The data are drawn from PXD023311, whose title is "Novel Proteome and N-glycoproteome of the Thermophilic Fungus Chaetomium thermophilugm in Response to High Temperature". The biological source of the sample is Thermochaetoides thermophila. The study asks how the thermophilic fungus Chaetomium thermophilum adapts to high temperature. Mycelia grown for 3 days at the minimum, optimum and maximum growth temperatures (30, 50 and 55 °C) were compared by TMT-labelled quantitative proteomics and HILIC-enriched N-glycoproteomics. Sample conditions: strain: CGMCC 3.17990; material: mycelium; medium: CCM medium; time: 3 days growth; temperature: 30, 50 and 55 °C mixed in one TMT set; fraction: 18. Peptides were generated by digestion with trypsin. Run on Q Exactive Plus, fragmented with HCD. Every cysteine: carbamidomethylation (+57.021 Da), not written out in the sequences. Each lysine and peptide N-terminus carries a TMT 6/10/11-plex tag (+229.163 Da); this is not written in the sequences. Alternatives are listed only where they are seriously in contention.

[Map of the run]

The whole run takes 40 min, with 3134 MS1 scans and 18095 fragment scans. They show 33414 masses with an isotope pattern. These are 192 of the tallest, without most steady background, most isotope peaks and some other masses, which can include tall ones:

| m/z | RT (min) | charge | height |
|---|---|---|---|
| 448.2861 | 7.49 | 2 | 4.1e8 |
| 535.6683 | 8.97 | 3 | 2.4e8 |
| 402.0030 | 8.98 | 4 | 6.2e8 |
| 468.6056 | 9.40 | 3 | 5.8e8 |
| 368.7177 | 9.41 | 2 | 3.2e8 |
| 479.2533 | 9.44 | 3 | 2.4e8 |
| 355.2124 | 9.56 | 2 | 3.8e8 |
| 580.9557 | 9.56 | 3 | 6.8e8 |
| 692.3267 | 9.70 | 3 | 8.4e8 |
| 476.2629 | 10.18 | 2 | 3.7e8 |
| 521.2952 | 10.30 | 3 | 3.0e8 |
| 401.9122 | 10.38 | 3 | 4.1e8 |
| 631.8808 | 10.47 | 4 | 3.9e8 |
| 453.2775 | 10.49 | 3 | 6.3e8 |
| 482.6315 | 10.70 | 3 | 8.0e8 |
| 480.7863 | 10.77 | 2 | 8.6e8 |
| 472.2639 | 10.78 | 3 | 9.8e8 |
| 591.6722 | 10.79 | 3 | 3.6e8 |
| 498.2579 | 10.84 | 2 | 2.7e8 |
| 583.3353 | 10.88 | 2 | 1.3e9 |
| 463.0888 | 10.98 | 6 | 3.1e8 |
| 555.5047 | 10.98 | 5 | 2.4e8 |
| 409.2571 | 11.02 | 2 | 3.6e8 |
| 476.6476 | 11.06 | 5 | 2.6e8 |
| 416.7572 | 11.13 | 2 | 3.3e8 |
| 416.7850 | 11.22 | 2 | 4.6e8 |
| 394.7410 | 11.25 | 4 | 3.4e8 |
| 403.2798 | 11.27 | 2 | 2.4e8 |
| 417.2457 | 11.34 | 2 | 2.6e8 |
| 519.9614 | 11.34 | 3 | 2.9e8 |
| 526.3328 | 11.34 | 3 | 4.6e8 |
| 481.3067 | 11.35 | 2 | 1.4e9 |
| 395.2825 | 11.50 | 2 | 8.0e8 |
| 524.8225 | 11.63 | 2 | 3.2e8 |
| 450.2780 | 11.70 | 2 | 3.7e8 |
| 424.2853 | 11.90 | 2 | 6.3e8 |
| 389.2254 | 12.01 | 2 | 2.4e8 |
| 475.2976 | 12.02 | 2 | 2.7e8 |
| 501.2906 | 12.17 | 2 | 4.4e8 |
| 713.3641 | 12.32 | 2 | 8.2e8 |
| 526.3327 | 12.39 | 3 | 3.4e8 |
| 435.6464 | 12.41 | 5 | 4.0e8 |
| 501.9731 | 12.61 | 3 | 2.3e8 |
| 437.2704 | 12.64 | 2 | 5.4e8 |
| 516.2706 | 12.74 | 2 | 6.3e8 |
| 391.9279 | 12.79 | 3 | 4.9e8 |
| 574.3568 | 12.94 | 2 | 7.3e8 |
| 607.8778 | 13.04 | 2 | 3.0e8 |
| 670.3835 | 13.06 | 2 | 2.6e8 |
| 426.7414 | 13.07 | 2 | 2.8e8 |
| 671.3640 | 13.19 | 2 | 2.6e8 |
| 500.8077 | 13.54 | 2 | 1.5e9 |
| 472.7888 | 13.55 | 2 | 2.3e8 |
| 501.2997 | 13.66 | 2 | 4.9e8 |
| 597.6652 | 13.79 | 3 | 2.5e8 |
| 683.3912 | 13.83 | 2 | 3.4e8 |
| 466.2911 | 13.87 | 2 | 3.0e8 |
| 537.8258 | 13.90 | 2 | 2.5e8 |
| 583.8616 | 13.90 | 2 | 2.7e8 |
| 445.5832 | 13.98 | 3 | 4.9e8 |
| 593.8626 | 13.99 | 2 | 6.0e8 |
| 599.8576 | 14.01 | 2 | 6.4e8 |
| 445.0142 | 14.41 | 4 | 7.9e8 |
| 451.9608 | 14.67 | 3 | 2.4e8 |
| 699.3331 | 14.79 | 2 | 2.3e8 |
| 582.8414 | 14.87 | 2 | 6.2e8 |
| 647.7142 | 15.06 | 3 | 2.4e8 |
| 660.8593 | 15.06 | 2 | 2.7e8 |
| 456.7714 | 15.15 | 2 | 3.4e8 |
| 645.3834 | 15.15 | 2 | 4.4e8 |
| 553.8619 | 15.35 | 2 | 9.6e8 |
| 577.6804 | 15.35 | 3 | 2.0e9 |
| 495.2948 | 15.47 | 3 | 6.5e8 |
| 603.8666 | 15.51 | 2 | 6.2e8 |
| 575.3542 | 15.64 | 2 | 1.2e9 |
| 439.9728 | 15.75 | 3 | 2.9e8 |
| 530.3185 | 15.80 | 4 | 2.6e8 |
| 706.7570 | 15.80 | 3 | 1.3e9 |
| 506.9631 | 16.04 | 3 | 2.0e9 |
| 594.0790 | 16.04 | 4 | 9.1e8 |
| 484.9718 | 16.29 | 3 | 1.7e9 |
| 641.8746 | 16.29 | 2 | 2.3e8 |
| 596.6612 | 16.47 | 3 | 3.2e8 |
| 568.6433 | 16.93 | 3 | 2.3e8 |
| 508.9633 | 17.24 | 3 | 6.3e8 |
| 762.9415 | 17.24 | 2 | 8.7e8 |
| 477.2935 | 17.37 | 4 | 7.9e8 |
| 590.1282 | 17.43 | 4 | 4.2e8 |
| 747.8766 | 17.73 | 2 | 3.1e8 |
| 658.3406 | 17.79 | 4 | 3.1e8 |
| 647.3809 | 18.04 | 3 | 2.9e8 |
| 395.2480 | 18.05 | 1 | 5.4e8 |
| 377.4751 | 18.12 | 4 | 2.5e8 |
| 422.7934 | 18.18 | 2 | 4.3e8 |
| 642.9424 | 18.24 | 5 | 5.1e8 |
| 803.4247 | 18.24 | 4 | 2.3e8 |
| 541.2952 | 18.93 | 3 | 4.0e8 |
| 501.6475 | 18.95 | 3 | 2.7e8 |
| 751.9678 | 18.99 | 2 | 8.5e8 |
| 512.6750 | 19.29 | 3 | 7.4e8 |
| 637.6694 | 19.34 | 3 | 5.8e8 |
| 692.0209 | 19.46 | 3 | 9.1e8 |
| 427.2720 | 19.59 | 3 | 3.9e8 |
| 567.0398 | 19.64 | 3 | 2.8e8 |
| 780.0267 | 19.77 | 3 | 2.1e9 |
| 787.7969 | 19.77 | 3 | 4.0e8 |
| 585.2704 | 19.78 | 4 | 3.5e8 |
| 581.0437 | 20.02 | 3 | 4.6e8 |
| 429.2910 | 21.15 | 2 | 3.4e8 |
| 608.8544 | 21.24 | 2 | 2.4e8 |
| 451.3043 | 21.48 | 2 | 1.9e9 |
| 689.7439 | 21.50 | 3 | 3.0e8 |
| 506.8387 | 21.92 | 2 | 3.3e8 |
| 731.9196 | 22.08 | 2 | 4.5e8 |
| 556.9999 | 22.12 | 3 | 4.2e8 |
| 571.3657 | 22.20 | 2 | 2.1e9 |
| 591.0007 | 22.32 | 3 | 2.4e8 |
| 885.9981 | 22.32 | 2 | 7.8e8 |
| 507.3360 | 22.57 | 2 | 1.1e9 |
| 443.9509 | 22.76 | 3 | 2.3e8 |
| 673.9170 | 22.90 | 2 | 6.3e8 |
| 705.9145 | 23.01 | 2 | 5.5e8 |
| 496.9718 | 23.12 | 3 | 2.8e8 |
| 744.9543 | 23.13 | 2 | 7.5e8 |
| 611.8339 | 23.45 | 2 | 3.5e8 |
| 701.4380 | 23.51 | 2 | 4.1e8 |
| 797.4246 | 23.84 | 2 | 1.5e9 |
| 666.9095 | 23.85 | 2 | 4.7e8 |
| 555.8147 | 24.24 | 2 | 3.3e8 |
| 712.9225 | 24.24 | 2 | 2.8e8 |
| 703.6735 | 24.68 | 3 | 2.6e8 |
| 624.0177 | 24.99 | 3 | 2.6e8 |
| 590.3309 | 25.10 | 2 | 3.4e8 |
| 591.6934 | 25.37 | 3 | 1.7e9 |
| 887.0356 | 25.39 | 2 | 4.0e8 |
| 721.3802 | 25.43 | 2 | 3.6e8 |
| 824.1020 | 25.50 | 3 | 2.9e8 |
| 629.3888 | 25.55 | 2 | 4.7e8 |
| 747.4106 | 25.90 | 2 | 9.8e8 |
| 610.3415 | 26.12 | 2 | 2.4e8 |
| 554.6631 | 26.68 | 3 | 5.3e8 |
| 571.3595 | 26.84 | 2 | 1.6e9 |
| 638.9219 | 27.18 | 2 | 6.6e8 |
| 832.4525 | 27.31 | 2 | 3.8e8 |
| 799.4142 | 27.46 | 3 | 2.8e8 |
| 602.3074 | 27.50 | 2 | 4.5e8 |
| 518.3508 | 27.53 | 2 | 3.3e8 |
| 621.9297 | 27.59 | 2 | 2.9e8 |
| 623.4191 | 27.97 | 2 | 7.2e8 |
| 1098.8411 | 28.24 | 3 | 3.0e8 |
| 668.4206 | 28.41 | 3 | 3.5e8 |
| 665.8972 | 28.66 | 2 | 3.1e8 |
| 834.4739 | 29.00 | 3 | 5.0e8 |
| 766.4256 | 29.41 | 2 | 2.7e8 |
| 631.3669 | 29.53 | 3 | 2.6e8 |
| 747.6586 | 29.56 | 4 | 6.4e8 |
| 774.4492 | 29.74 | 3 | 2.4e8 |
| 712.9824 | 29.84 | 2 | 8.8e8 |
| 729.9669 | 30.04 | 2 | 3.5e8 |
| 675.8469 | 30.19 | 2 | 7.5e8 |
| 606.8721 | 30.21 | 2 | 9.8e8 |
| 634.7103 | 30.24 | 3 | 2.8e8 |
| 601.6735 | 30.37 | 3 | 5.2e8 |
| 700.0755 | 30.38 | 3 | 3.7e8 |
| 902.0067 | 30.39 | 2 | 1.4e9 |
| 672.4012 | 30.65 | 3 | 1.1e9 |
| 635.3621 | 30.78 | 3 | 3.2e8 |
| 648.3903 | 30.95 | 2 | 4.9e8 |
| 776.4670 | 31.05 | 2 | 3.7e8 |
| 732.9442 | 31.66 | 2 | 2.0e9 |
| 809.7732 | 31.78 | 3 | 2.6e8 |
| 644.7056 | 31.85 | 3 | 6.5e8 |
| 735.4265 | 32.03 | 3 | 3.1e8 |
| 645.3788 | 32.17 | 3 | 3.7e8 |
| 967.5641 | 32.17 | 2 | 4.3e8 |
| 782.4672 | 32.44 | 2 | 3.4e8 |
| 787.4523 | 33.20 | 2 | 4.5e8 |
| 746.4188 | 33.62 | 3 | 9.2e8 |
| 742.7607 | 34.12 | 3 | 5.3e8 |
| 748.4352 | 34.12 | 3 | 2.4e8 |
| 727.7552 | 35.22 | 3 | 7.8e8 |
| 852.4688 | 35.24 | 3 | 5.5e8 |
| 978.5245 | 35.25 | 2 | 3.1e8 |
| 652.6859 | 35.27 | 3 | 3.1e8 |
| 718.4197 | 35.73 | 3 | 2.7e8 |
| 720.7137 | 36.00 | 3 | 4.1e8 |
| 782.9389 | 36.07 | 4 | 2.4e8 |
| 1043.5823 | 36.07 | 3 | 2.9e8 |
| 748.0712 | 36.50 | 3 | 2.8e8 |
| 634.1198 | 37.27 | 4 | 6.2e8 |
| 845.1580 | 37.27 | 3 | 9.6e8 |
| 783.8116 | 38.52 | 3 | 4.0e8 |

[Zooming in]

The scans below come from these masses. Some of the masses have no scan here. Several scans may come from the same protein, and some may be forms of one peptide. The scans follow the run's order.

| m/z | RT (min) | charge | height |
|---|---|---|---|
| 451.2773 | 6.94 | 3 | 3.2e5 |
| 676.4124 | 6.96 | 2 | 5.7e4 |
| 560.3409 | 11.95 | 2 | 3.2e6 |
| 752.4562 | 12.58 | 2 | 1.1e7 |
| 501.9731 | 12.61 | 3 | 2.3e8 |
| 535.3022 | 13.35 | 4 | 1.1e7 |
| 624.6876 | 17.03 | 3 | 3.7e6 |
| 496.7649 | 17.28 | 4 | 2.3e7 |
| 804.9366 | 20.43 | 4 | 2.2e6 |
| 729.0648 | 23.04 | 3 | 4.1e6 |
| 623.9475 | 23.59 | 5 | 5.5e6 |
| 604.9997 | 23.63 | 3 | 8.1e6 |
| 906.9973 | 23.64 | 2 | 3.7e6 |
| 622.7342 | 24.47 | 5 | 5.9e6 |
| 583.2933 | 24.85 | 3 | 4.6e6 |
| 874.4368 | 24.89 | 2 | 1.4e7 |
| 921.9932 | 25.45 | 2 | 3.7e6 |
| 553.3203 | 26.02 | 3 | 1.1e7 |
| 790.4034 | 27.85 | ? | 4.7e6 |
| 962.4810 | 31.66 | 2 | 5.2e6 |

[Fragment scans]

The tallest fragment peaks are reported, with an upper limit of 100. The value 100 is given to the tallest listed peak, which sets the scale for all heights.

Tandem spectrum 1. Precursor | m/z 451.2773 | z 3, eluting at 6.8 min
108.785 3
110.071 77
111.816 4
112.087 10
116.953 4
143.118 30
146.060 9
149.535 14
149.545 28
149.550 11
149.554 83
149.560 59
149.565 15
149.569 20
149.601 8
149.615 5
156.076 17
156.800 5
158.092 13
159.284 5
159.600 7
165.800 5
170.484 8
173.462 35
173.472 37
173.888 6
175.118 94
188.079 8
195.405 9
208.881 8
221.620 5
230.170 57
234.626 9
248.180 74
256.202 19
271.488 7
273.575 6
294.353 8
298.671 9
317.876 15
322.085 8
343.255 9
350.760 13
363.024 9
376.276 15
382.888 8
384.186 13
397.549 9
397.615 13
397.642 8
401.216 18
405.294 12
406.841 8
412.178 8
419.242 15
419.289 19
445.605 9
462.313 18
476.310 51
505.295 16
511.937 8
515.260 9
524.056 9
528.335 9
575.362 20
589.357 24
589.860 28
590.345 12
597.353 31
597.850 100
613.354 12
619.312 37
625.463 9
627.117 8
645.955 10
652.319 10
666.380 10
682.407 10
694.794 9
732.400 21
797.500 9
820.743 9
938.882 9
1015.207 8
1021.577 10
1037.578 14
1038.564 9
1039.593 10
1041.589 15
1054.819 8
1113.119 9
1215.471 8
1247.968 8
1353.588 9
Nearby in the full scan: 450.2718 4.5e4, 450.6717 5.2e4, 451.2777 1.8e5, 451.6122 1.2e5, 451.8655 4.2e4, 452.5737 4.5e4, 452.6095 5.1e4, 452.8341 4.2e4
Shortlist:
* LKHNPER 0.98
Fragment assignments:
110.071  imm(H)
112.087  imm(R-NH3)
158.092  y1-NH3
175.118  y1
230.170  whole tag
343.255  b1
350.760  b2^2+
384.186  y3-NH3
401.216  y3
419.289  b3^2+
445.605  p-NH3^3+
476.310  b4^2+
505.295  y6^2+
515.260  y4
589.357  b6^2+
589.860  b6^2+ isotope
652.319  y5

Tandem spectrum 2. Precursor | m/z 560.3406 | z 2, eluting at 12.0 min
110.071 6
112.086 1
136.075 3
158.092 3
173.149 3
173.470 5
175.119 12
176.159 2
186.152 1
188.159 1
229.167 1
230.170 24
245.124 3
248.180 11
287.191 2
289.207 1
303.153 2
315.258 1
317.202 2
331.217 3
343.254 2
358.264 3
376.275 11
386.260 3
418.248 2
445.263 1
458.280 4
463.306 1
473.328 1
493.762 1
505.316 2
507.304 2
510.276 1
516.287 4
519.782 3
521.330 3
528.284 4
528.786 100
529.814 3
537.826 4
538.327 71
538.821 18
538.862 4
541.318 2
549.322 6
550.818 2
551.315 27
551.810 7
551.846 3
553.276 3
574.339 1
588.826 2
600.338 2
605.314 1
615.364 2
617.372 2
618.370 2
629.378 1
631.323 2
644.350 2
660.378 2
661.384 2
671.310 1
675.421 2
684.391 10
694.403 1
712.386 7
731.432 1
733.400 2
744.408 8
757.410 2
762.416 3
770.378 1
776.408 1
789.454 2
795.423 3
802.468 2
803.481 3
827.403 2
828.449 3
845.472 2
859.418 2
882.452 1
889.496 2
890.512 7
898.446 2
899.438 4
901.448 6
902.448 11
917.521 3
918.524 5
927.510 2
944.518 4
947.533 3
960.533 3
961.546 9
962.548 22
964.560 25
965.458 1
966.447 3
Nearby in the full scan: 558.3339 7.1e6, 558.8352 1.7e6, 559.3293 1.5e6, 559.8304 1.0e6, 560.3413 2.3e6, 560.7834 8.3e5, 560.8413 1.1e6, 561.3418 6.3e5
Shortlist:
* SGAGLEK 0.90
Fragment assignments:
230.170  whole tag
289.207  a1
317.202  b1
358.264  y1-H2O
376.275  y1
445.263  b3
505.316  y2
615.364  b5
675.421  y4
744.408  b6
803.481  y6

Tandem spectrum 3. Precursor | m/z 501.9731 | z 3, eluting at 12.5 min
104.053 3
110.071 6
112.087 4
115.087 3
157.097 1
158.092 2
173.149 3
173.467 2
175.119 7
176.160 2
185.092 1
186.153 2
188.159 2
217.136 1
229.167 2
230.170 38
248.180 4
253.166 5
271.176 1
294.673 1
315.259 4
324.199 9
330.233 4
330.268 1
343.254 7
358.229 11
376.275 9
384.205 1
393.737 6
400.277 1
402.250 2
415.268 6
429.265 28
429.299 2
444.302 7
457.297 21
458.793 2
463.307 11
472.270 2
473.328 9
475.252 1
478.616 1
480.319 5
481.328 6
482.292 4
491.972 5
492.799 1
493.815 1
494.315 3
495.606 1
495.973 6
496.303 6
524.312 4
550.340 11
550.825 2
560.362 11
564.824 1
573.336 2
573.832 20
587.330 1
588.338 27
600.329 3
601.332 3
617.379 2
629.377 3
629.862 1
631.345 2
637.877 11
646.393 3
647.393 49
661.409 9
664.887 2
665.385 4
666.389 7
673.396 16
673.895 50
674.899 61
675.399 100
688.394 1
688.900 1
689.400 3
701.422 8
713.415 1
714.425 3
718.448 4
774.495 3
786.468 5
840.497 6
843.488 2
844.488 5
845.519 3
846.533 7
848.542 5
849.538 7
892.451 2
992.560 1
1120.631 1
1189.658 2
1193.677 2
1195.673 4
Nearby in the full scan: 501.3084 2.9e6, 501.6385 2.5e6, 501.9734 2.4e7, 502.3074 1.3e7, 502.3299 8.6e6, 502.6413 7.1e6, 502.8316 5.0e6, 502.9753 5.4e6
Shortlist:
* QVMIRPSSK 0.99
Fragment assignments:
104.053  imm(M)
112.087  imm(R-NH3)
230.170  whole tag
324.199  y4^2+
330.233  a1
358.229  b1
376.275  y1
393.737  y5-NH3^2+
402.250  y5^2+
429.265  b5^2+
429.299  a2
457.297  b2
458.793  y6^2+
463.307  y2
495.973  p-H2O^3+
496.303  p-NH3^3+
524.312  y7^2+
550.340  y3
564.824  b8^2+
588.338  b3
629.377  y4-H2O
647.393  y4
701.422  b4
786.468  y5-NH3
840.497  b5-NH3

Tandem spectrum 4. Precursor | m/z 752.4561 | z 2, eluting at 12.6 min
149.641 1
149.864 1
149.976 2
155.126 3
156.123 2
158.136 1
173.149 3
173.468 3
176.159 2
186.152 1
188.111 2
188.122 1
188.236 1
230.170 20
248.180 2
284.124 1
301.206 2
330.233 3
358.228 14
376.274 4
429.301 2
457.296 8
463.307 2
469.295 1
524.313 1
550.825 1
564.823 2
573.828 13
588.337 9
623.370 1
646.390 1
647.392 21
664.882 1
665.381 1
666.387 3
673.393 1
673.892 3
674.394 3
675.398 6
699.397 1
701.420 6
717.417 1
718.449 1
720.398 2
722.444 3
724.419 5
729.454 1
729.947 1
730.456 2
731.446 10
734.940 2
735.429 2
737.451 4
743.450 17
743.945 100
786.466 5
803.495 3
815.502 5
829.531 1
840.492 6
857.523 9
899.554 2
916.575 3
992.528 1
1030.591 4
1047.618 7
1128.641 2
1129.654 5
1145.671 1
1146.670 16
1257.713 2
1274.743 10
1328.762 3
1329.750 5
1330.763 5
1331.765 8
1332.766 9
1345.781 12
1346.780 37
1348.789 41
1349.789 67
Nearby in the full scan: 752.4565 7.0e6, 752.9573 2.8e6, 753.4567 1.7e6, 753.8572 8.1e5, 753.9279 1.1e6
Same neutral mass as scan 3, in a different charge state and at about the same time. The peaks in common include scan 3's b2, b3, b4, b8^2+, y1, y2, y4 and y7^2+.
Shortlist:
* QVMIRPSSK 0.99
Fragment assignments:
230.170  whole tag
330.233  a1
358.228  b1
376.274  y1
429.301  a2
457.296  b2
463.307  y2
524.313  y7^2+
564.823  b8^2+
588.337  b3
647.392  y4
701.420  b4
743.450  p-H2O^2+
743.945  p-NH3^2+
786.466  y5-NH3
803.495  y5
829.531  a5
840.492  b5-NH3
857.523  b5
899.554  y6-NH3
916.575  y6
1030.591  y7-NH3
1047.618  y7
1128.641  b8
1129.654  y8-NH3

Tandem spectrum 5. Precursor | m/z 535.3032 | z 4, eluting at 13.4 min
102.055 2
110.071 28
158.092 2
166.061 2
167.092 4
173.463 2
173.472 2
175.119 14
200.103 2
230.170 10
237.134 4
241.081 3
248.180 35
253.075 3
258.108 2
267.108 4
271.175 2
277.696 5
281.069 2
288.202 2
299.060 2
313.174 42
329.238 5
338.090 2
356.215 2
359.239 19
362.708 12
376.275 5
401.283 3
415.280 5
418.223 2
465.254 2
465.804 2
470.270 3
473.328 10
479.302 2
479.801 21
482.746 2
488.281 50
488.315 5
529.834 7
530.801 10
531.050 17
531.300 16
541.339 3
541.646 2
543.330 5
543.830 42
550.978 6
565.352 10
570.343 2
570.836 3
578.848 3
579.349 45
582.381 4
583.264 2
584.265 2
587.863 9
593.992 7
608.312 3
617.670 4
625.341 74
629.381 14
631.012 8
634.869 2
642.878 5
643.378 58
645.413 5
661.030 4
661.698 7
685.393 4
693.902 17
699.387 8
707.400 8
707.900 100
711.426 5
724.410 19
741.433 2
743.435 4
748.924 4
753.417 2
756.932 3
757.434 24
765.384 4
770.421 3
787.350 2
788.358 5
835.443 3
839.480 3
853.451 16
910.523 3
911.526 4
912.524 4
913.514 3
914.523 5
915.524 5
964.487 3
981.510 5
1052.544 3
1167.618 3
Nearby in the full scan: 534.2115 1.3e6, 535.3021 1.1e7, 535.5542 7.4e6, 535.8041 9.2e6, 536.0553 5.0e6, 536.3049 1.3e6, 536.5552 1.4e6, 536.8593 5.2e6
Shortlist: unidentified

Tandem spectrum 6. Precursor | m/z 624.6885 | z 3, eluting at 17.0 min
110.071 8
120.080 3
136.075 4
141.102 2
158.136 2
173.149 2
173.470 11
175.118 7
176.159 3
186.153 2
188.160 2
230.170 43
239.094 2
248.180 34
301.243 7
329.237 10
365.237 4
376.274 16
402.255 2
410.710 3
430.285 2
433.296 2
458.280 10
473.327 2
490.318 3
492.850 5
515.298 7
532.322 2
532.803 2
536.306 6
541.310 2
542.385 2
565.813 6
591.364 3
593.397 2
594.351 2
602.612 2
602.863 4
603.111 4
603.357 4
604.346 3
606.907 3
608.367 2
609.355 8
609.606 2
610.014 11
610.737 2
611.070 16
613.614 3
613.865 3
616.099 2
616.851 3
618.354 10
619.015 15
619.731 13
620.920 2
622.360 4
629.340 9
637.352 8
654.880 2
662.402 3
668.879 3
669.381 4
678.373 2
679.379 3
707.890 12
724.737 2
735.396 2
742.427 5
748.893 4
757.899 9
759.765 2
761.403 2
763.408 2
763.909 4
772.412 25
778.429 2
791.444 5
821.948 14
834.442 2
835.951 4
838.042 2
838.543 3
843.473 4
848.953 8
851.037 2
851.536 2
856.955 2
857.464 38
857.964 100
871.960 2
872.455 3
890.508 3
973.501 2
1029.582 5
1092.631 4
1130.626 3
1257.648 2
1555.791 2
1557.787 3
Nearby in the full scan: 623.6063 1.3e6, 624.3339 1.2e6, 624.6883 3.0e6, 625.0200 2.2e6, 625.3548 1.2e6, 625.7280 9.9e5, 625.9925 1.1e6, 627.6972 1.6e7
Shortlist: unidentified

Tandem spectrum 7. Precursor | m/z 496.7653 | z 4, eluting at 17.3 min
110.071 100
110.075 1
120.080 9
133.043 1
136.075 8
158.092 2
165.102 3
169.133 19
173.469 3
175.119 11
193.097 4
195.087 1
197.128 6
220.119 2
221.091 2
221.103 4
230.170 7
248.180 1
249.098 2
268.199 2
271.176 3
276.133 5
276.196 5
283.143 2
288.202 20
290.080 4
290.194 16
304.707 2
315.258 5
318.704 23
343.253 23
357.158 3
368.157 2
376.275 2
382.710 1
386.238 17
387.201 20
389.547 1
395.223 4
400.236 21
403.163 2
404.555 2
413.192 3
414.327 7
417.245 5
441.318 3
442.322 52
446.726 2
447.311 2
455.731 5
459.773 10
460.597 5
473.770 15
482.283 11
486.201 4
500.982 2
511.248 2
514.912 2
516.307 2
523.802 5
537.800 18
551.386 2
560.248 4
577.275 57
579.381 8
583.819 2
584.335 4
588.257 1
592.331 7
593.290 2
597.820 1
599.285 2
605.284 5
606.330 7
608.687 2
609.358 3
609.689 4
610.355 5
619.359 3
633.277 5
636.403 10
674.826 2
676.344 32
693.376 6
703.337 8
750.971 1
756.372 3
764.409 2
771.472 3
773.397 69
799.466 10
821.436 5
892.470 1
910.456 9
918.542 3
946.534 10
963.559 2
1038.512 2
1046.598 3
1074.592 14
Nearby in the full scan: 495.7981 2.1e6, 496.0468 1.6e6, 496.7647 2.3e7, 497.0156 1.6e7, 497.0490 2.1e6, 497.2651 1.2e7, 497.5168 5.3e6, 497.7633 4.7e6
Shortlist:
* LVHGYFQHPVCEIR 0.99
Fragment assignments:
110.071  imm(H)
120.080  imm(F)
133.043  imm(C(cam))
136.075  imm(Y)
158.092  y1-NH3
169.133  int(PV-CO)
175.119  y1
193.097  int(GY-CO)
195.087  int(HG)
197.128  int(PV)
221.091  int(GY)
230.170  whole tag
271.176  y2-NH3
276.133  int(FQ)
288.202  y2
290.080  int(CE)
290.194  b3^2+
315.258  a1
318.704  b4^2+
343.253  b1
357.158  int(PVC)
368.157  int(GYF)
387.201  y6^2+
400.236  b5^2+
403.163  int(CEI)
404.555  b8^3+
413.192  int(FQH)
414.327  a2
417.245  y3
442.322  b2
446.726  y7-H2O^2+
455.731  y7^2+
473.770  b6^2+
486.201  int(PVCE)
511.248  y8-NH3^2+
514.912  y12^3+
537.800  b7^2+
551.386  a3
560.248  y4-NH3
577.275  y4
579.381  b3
593.290  y9^2+
597.820  b8-NH3^2+
599.285  int(PVCEI)
606.330  b8^2+
636.403  b4
674.826  y10^2+
676.344  y5
703.337  y11^2+
756.372  y6-NH3
771.472  a5
773.397  y6
799.466  b5
910.456  y7
918.542  a6
946.534  b6
1038.512  y8
1046.598  a7
1074.592  b7

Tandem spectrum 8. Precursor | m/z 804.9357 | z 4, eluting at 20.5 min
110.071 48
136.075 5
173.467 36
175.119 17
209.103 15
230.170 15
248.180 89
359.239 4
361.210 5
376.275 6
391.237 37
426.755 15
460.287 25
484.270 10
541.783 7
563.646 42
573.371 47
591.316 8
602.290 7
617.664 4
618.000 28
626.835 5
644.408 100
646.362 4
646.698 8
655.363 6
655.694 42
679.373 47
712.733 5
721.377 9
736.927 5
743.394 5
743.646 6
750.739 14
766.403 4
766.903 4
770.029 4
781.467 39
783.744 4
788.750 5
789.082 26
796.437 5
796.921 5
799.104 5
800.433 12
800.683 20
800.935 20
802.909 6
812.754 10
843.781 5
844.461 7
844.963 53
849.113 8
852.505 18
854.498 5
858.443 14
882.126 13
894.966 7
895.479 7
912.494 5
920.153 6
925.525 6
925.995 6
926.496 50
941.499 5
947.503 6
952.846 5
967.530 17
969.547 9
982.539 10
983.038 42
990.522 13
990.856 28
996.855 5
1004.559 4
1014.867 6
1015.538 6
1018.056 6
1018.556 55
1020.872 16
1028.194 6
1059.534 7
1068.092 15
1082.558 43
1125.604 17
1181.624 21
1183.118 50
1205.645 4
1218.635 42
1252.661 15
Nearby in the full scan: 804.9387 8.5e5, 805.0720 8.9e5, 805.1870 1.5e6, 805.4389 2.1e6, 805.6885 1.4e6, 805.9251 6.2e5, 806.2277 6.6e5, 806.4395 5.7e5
Shortlist: none found

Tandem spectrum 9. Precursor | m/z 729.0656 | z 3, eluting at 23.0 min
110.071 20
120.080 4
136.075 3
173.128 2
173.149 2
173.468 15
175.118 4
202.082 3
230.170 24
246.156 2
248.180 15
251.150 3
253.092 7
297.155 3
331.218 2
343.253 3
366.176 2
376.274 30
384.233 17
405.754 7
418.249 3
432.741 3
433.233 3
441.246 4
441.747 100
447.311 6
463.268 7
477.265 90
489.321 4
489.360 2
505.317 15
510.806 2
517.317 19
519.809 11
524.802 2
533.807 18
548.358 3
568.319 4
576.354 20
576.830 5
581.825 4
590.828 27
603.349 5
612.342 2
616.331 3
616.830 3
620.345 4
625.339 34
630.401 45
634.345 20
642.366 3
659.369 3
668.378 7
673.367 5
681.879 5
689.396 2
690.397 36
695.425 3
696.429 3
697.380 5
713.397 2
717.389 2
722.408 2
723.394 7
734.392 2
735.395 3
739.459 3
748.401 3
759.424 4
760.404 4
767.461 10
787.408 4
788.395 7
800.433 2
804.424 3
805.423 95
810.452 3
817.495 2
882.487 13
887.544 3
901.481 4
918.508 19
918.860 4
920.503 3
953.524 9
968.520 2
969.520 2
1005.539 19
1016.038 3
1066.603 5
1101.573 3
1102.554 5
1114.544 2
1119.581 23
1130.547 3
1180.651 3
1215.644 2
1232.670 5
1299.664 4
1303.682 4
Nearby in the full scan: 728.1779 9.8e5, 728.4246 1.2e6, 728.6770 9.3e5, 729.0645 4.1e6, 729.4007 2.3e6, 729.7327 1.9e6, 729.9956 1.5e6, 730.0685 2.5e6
Shortlist:
* TSVLHDALNSIN(deam)NAEK 0.99
Fragment assignments:
110.071  imm(H)
202.082  int(NS)
230.170  whole tag
251.150  int(LH)
253.092  int(HD)
331.218  b1
366.176  int(LHD)
376.274  y1
384.233  b5^2+
418.249  b2
432.741  b6-H2O^2+
441.747  b6^2+
477.265  b7^2+
489.321  a3
505.317  y2
517.317  b3
524.802  b8-H2O^2+
533.807  b8^2+
576.354  y3
581.825  b9-H2O^2+
590.828  b9^2+
616.830  y9^2+
625.339  b10-H2O^2+
630.401  b4
634.345  b10^2+
673.367  y4-NH3
681.879  b11-H2O^2+
690.397  y4
723.394  p-NH3^3+
748.401  b12^2+
767.461  b5
787.408  y5-H2O
788.395  y5-NH3
805.423  y5
882.487  b6
901.481  y6-NH3
918.508  y6
953.524  b7
1005.539  y7
1066.603  b8
1101.573  y8-H2O
1102.554  y8-NH3
1119.581  y8
1180.651  b9
1215.644  y9-NH3
1232.670  y9

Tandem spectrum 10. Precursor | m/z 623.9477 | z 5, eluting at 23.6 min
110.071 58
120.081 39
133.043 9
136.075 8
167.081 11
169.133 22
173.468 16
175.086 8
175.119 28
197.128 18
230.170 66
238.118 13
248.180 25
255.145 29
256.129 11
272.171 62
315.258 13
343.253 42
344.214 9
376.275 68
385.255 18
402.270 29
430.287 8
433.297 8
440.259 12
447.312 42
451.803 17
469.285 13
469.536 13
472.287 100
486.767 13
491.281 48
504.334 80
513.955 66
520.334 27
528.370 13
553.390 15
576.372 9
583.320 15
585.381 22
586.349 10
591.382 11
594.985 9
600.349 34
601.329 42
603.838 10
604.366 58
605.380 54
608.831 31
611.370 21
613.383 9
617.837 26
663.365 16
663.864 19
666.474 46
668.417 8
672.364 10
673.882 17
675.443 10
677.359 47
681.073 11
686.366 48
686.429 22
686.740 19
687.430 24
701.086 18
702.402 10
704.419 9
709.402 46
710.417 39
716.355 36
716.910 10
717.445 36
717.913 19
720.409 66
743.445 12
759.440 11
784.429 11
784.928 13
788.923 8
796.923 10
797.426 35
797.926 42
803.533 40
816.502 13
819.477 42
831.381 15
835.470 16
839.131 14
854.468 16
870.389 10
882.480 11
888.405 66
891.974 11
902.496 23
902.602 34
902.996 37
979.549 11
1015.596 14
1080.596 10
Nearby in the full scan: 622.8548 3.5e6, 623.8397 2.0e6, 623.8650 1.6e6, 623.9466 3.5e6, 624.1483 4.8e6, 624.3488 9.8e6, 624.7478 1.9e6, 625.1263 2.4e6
Shortlist:
* LPLIHVHCFAVKPSAVGDDESIPR 0.99
Fragment assignments:
110.071  imm(H)
120.081  imm(F)
133.043  imm(C(cam))
175.119  y1
230.170  whole tag
238.118  int(PSA-H2O)
255.145  y2-NH3
256.129  int(PSA)
272.171  y2
315.258  a1
343.253  b1
385.255  y3
402.270  b5^2+
451.803  b6^2+
472.287  y4
520.334  b7^2+
528.370  int(AVK)
553.390  b3
583.320  y5-H2O
600.349  b8^2+
601.329  y5
613.383  int(KPSA)
666.474  b4
673.882  b9^2+
675.443  int(FAVK)
686.740  b14^3+
709.402  b10^2+
710.417  b15^3+
716.355  y6
743.445  b16^3+
803.533  b5
831.381  y7
839.131  b19^3+
870.389  y8-H2O
888.405  y8
902.602  b6

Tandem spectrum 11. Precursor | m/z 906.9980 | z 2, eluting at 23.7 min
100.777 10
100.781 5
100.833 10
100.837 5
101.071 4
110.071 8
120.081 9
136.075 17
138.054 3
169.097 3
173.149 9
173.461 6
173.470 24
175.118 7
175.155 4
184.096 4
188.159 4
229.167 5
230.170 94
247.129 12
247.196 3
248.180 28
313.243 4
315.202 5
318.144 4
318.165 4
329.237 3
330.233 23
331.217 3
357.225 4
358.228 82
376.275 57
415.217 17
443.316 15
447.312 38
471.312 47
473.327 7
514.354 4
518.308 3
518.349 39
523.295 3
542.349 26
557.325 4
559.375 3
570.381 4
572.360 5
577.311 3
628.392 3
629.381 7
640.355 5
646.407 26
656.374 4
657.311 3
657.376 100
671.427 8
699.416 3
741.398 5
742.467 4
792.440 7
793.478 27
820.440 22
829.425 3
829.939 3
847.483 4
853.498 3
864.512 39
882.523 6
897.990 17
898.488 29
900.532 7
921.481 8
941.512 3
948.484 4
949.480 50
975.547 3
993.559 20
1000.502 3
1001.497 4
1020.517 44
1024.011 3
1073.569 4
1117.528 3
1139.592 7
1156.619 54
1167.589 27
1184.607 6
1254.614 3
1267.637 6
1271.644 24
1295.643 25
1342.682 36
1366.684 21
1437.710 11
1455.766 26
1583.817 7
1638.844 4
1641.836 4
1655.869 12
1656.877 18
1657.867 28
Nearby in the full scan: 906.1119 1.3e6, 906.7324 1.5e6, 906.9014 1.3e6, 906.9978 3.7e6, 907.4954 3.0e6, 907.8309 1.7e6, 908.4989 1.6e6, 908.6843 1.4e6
Shortlist:
* QIADYEAFQAAK 0.99
Fragment assignments:
101.071  imm(Q)
120.081  imm(F)
136.075  imm(Y)
230.170  whole tag
330.233  a1
358.228  b1
376.275  y1
443.316  a2
447.312  y2
471.312  b2
514.354  a3
518.349  y3
542.349  b3
628.392  y4-H2O
629.381  y4-NH3
640.355  b4-NH3
646.407  y4
657.376  b4
792.440  a5
793.478  y5
820.440  b5
847.483  y6-NH3
864.512  y6
897.990  p-H2O^2+
898.488  p-NH3^2+
921.481  a6
949.480  b6
975.547  y7-H2O
993.559  y7
1020.517  b7
1139.592  y8-NH3
1156.619  y8
1167.589  b8
1254.614  y9-NH3
1271.644  y9
1295.643  b9
1342.682  y10
1366.684  b10
1437.710  b11
1455.766  y11

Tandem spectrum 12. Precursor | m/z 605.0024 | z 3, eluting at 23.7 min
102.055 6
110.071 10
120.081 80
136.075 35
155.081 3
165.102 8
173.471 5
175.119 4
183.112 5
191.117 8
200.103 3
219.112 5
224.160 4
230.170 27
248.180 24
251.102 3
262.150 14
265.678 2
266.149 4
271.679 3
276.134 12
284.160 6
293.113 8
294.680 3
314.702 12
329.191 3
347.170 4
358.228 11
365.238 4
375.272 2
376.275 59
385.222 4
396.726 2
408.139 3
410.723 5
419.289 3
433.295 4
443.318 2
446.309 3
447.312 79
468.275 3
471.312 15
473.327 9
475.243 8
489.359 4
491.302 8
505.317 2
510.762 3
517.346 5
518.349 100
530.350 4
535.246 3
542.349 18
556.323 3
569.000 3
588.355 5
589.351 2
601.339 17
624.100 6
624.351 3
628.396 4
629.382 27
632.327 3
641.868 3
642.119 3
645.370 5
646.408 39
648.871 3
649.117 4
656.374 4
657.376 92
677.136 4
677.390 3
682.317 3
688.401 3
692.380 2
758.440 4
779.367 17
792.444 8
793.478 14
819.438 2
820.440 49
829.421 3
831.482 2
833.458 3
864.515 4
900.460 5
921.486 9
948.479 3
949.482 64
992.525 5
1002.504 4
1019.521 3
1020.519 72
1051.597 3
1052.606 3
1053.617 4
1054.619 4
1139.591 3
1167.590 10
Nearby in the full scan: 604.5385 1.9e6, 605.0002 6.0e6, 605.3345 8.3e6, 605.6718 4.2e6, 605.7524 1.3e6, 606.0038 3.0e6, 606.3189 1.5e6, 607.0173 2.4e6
The same neutral mass as scan 11, in a different charge state and at about the same time. The peaks in common include scan 11's b7, b8, y1, y2, y3, y4, y5 and y6.
Shortlist:
* QIADYEAFQAAK 0.99
Fragment assignments:
102.055  imm(E)
120.081  imm(F)
136.075  imm(Y)
191.117  int(AF-CO)
200.103  int(QA)
219.112  int(AF)
224.160  y2^2+
230.170  whole tag
276.134  int(FQ)
293.113  int(YE)
347.170  int(AFQ)
358.228  b1
376.275  y1
408.139  int(DYE)
443.318  a2
447.312  y2
471.312  b2
518.349  y3
542.349  b3
628.396  y4-H2O
629.382  y4-NH3
646.408  y4
657.376  b4
792.444  a5
793.478  y5
820.440  b5
864.515  y6
921.486  a6
949.482  b6
992.525  a7
1002.504  b7-H2O
1020.519  b7
1139.591  y8-NH3
1167.590  b8

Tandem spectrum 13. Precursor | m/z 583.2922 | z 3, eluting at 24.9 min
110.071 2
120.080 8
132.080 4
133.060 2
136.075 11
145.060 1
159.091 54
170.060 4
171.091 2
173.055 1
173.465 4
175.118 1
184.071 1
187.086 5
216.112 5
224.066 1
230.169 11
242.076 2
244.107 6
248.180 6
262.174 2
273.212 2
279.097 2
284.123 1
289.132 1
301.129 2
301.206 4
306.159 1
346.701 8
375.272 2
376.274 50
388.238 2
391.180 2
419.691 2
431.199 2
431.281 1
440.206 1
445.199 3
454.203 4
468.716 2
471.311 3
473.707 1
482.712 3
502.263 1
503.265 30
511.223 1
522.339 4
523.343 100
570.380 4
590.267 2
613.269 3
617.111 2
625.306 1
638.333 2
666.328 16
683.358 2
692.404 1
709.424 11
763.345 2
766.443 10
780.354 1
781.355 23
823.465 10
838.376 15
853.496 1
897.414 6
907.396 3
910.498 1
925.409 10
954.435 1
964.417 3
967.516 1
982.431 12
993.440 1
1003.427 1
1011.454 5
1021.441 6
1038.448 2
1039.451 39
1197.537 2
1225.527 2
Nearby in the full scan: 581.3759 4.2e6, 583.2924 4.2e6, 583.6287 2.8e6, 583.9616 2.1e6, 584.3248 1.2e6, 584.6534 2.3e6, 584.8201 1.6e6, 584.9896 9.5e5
Shortlist:
* ASDYDGSGGWFK 0.99
Fragment assignments:
120.080  imm(F)
136.075  imm(Y)
145.060  int(GS)
159.091  imm(W)
173.055  int(DG)
216.112  int(GW-CO)
230.169  whole tag
244.107  int(GW)
262.174  y2^2+
273.212  a1
279.097  int(DY)
301.129  int(GGW)
301.206  b1
346.701  y3-NH3^2+
376.274  y1
388.238  b2
503.265  b3
523.343  y2
638.333  a4
666.328  b4
709.424  y3
763.345  b5-H2O
766.443  y4
781.355  b5
823.465  y5
838.376  b6
897.414  a7
907.396  b7-H2O
910.498  y6
925.409  b7
954.435  a8
964.417  b8-H2O
967.516  y7
982.431  b8
1011.454  a9
1021.441  b9-H2O
1039.451  b9
1197.537  a10
1225.527  b10

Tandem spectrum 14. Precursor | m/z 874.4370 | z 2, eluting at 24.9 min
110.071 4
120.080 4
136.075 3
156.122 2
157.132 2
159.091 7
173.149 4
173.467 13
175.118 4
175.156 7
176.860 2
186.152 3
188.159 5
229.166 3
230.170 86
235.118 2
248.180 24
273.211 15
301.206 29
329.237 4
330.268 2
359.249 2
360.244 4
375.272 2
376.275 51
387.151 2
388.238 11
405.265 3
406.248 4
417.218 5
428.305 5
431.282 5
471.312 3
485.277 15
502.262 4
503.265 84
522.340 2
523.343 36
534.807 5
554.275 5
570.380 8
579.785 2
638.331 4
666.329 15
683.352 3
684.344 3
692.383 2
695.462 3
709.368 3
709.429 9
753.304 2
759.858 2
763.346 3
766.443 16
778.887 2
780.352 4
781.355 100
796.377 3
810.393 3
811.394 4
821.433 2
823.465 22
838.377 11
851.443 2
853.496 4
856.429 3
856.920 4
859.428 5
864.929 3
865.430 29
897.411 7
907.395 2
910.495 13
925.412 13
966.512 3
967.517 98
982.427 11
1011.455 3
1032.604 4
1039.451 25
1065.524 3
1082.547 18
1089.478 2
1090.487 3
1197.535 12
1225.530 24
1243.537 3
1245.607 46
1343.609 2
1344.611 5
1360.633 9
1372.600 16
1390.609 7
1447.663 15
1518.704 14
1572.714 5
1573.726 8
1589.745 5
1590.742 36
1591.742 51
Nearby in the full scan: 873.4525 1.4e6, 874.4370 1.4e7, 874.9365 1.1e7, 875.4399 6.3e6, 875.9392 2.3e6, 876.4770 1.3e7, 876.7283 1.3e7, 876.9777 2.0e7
The same neutral mass as scan 13, at another charge and at about the same time. Shared peaks include that scan's b10, y1, y2, y3, y4, y5, y6 and y7.
Shortlist:
* ASDYDGSGGWFK 0.99
Fragment assignments:
120.080  imm(F)
136.075  imm(Y)
159.091  imm(W)
230.170  whole tag
273.211  a1
301.206  b1
359.249  y1-NH3
360.244  a2
376.275  y1
388.238  b2
503.265  b3
523.343  y2
638.331  a4
666.329  b4
709.429  y3
763.346  b5-H2O
766.443  y4
781.355  b5
823.465  y5
838.377  b6
865.430  p-H2O^2+
897.411  a7
907.395  b7-H2O
910.495  y6
925.412  b7
967.517  y7
982.427  b8
1011.455  a9
1039.451  b9
1065.524  y8-NH3
1082.547  y8
1197.535  a10
1225.530  b10
1245.607  y9
1343.609  y10-NH3
1344.611  a11
1360.633  y10
1372.600  b11
1447.663  y11

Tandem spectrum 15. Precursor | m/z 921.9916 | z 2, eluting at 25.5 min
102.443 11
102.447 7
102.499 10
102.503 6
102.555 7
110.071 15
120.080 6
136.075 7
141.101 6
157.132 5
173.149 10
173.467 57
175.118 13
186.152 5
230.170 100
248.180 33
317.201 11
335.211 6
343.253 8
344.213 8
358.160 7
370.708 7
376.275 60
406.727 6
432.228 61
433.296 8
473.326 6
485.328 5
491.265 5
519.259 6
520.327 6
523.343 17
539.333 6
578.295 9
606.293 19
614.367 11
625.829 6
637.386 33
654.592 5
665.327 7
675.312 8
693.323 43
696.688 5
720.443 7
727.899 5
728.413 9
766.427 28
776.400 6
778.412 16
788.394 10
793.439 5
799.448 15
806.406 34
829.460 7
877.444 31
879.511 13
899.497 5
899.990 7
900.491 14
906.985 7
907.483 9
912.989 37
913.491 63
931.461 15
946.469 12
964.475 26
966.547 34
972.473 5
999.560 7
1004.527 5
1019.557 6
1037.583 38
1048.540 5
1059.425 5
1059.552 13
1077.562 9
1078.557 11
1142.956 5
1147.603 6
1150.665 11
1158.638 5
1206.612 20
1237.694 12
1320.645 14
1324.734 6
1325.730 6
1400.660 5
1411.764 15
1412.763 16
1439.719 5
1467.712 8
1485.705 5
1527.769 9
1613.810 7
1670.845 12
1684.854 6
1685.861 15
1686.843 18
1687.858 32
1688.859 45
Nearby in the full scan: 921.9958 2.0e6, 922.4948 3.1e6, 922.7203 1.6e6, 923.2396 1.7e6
Shortlist: unidentified

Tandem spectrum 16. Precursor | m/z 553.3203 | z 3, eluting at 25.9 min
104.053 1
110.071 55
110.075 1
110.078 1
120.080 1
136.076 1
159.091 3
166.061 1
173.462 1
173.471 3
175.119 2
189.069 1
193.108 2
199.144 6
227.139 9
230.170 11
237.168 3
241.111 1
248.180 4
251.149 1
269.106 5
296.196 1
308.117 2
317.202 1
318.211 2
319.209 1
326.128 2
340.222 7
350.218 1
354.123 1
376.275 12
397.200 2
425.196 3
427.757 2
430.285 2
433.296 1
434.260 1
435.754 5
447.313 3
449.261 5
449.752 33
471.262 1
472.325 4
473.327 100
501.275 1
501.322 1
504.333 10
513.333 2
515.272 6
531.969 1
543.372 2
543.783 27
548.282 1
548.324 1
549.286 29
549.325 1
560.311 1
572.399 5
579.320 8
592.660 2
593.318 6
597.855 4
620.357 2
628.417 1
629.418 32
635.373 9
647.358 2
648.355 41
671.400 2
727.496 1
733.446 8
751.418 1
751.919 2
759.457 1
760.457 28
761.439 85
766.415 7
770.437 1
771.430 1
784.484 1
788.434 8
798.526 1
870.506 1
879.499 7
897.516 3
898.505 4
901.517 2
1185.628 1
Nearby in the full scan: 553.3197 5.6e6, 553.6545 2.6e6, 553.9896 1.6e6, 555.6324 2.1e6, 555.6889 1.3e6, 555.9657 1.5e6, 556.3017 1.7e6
Shortlist:
* GFDVLHMGVPK 0.99
Fragment assignments:
104.053  imm(M)
110.071  imm(H)
120.080  imm(F)
189.069  int(MG)
230.170  whole tag
237.168  y2^2+
241.111  int(HM-CO)
251.149  int(LH)
269.106  int(HM)
326.128  int(HMG)
350.218  int(VLH)
376.275  y1
425.196  int(HMGV)
434.260  b2
449.261  y6^2+
449.752  b6^2+
473.327  y2
515.272  b7^2+
543.783  b8^2+
549.286  b3
572.399  y3
593.318  b9^2+
620.357  a4
629.418  y4
648.355  b4
733.446  a5
760.457  y5
761.439  b5
870.506  a6
897.516  y6
898.505  b6
1185.628  b9

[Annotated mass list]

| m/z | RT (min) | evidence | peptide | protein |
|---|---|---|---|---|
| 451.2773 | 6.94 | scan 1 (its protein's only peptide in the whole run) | LKHNPER | 5-methyltetrahydropteroyltriglutamate-homocysteine S-methyltransferase-like protein (G0RYS8) (rests on one peptide) |
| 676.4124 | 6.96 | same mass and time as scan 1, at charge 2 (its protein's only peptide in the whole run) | LKHNPER | 5-methyltetrahydropteroyltriglutamate-homocysteine S-methyltransferase-like protein (G0RYS8) (rests on one peptide) |
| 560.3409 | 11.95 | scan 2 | SGAGLEK | TRM5 |
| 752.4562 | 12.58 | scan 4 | QVMIRPSSK | 40S ribosomal protein S22-like protein (G0SHI0) |
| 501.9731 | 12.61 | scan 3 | QVMIRPSSK | 40S ribosomal protein S22-like protein (G0SHI0) |
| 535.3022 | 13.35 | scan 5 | unassigned | - |
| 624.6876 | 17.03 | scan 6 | unassigned | - |
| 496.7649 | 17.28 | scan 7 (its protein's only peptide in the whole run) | LVHGYFQHPVCEIR | Uncharacterized protein (G0S9R3) (rests on one peptide) |
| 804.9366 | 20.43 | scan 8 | unassigned | - |
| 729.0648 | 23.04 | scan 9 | TSVLHDALNSIN(deam)NAEK | 40S ribosomal protein S22-like protein (G0SHI0) |
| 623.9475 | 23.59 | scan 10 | LPLIHVHCFAVKPSAVGDDESIPR | TRM5 |
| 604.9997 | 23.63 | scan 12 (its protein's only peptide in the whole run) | QIADYEAFQAAK | Heat shock protein 70-like protein (G0S1X9) (rests on one peptide) |
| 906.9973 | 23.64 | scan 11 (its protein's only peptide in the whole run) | QIADYEAFQAAK | Heat shock protein 70-like protein (G0S1X9) (rests on one peptide) |
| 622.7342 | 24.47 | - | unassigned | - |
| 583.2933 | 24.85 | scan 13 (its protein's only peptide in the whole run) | ASDYDGSGGWFK | lytic cellulose monooxygenase (C4-dehydrogenating) (G0RZR9) (rests on one peptide) |
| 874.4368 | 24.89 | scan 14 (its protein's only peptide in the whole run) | ASDYDGSGGWFK | lytic cellulose monooxygenase (C4-dehydrogenating) (G0RZR9) (rests on one peptide) |
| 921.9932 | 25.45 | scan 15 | unassigned | - |
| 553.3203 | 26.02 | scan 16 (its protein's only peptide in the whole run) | GFDVLHMGVPK | Fe2OG dioxygenase domain-containing protein (G0S9U3) (rests on one peptide) |
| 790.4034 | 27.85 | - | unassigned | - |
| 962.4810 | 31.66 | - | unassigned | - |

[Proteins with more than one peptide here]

- Scans 2 and 10: 2 peptides of tRNA (guanine(37)-N1)-methyltransferase (TRM5, G0SEU7, Chaetomium thermophilum). These scans cover residues 135-141 and 781-804 of its 903 residues.
- Scans 3, 4 and 9: 2 peptides of 40S ribosomal protein S22-like protein (CTHT_0070090, G0SHI0, Chaetomium thermophilum). These scans cover residues 4-19 and 24-32 of its 130 residues.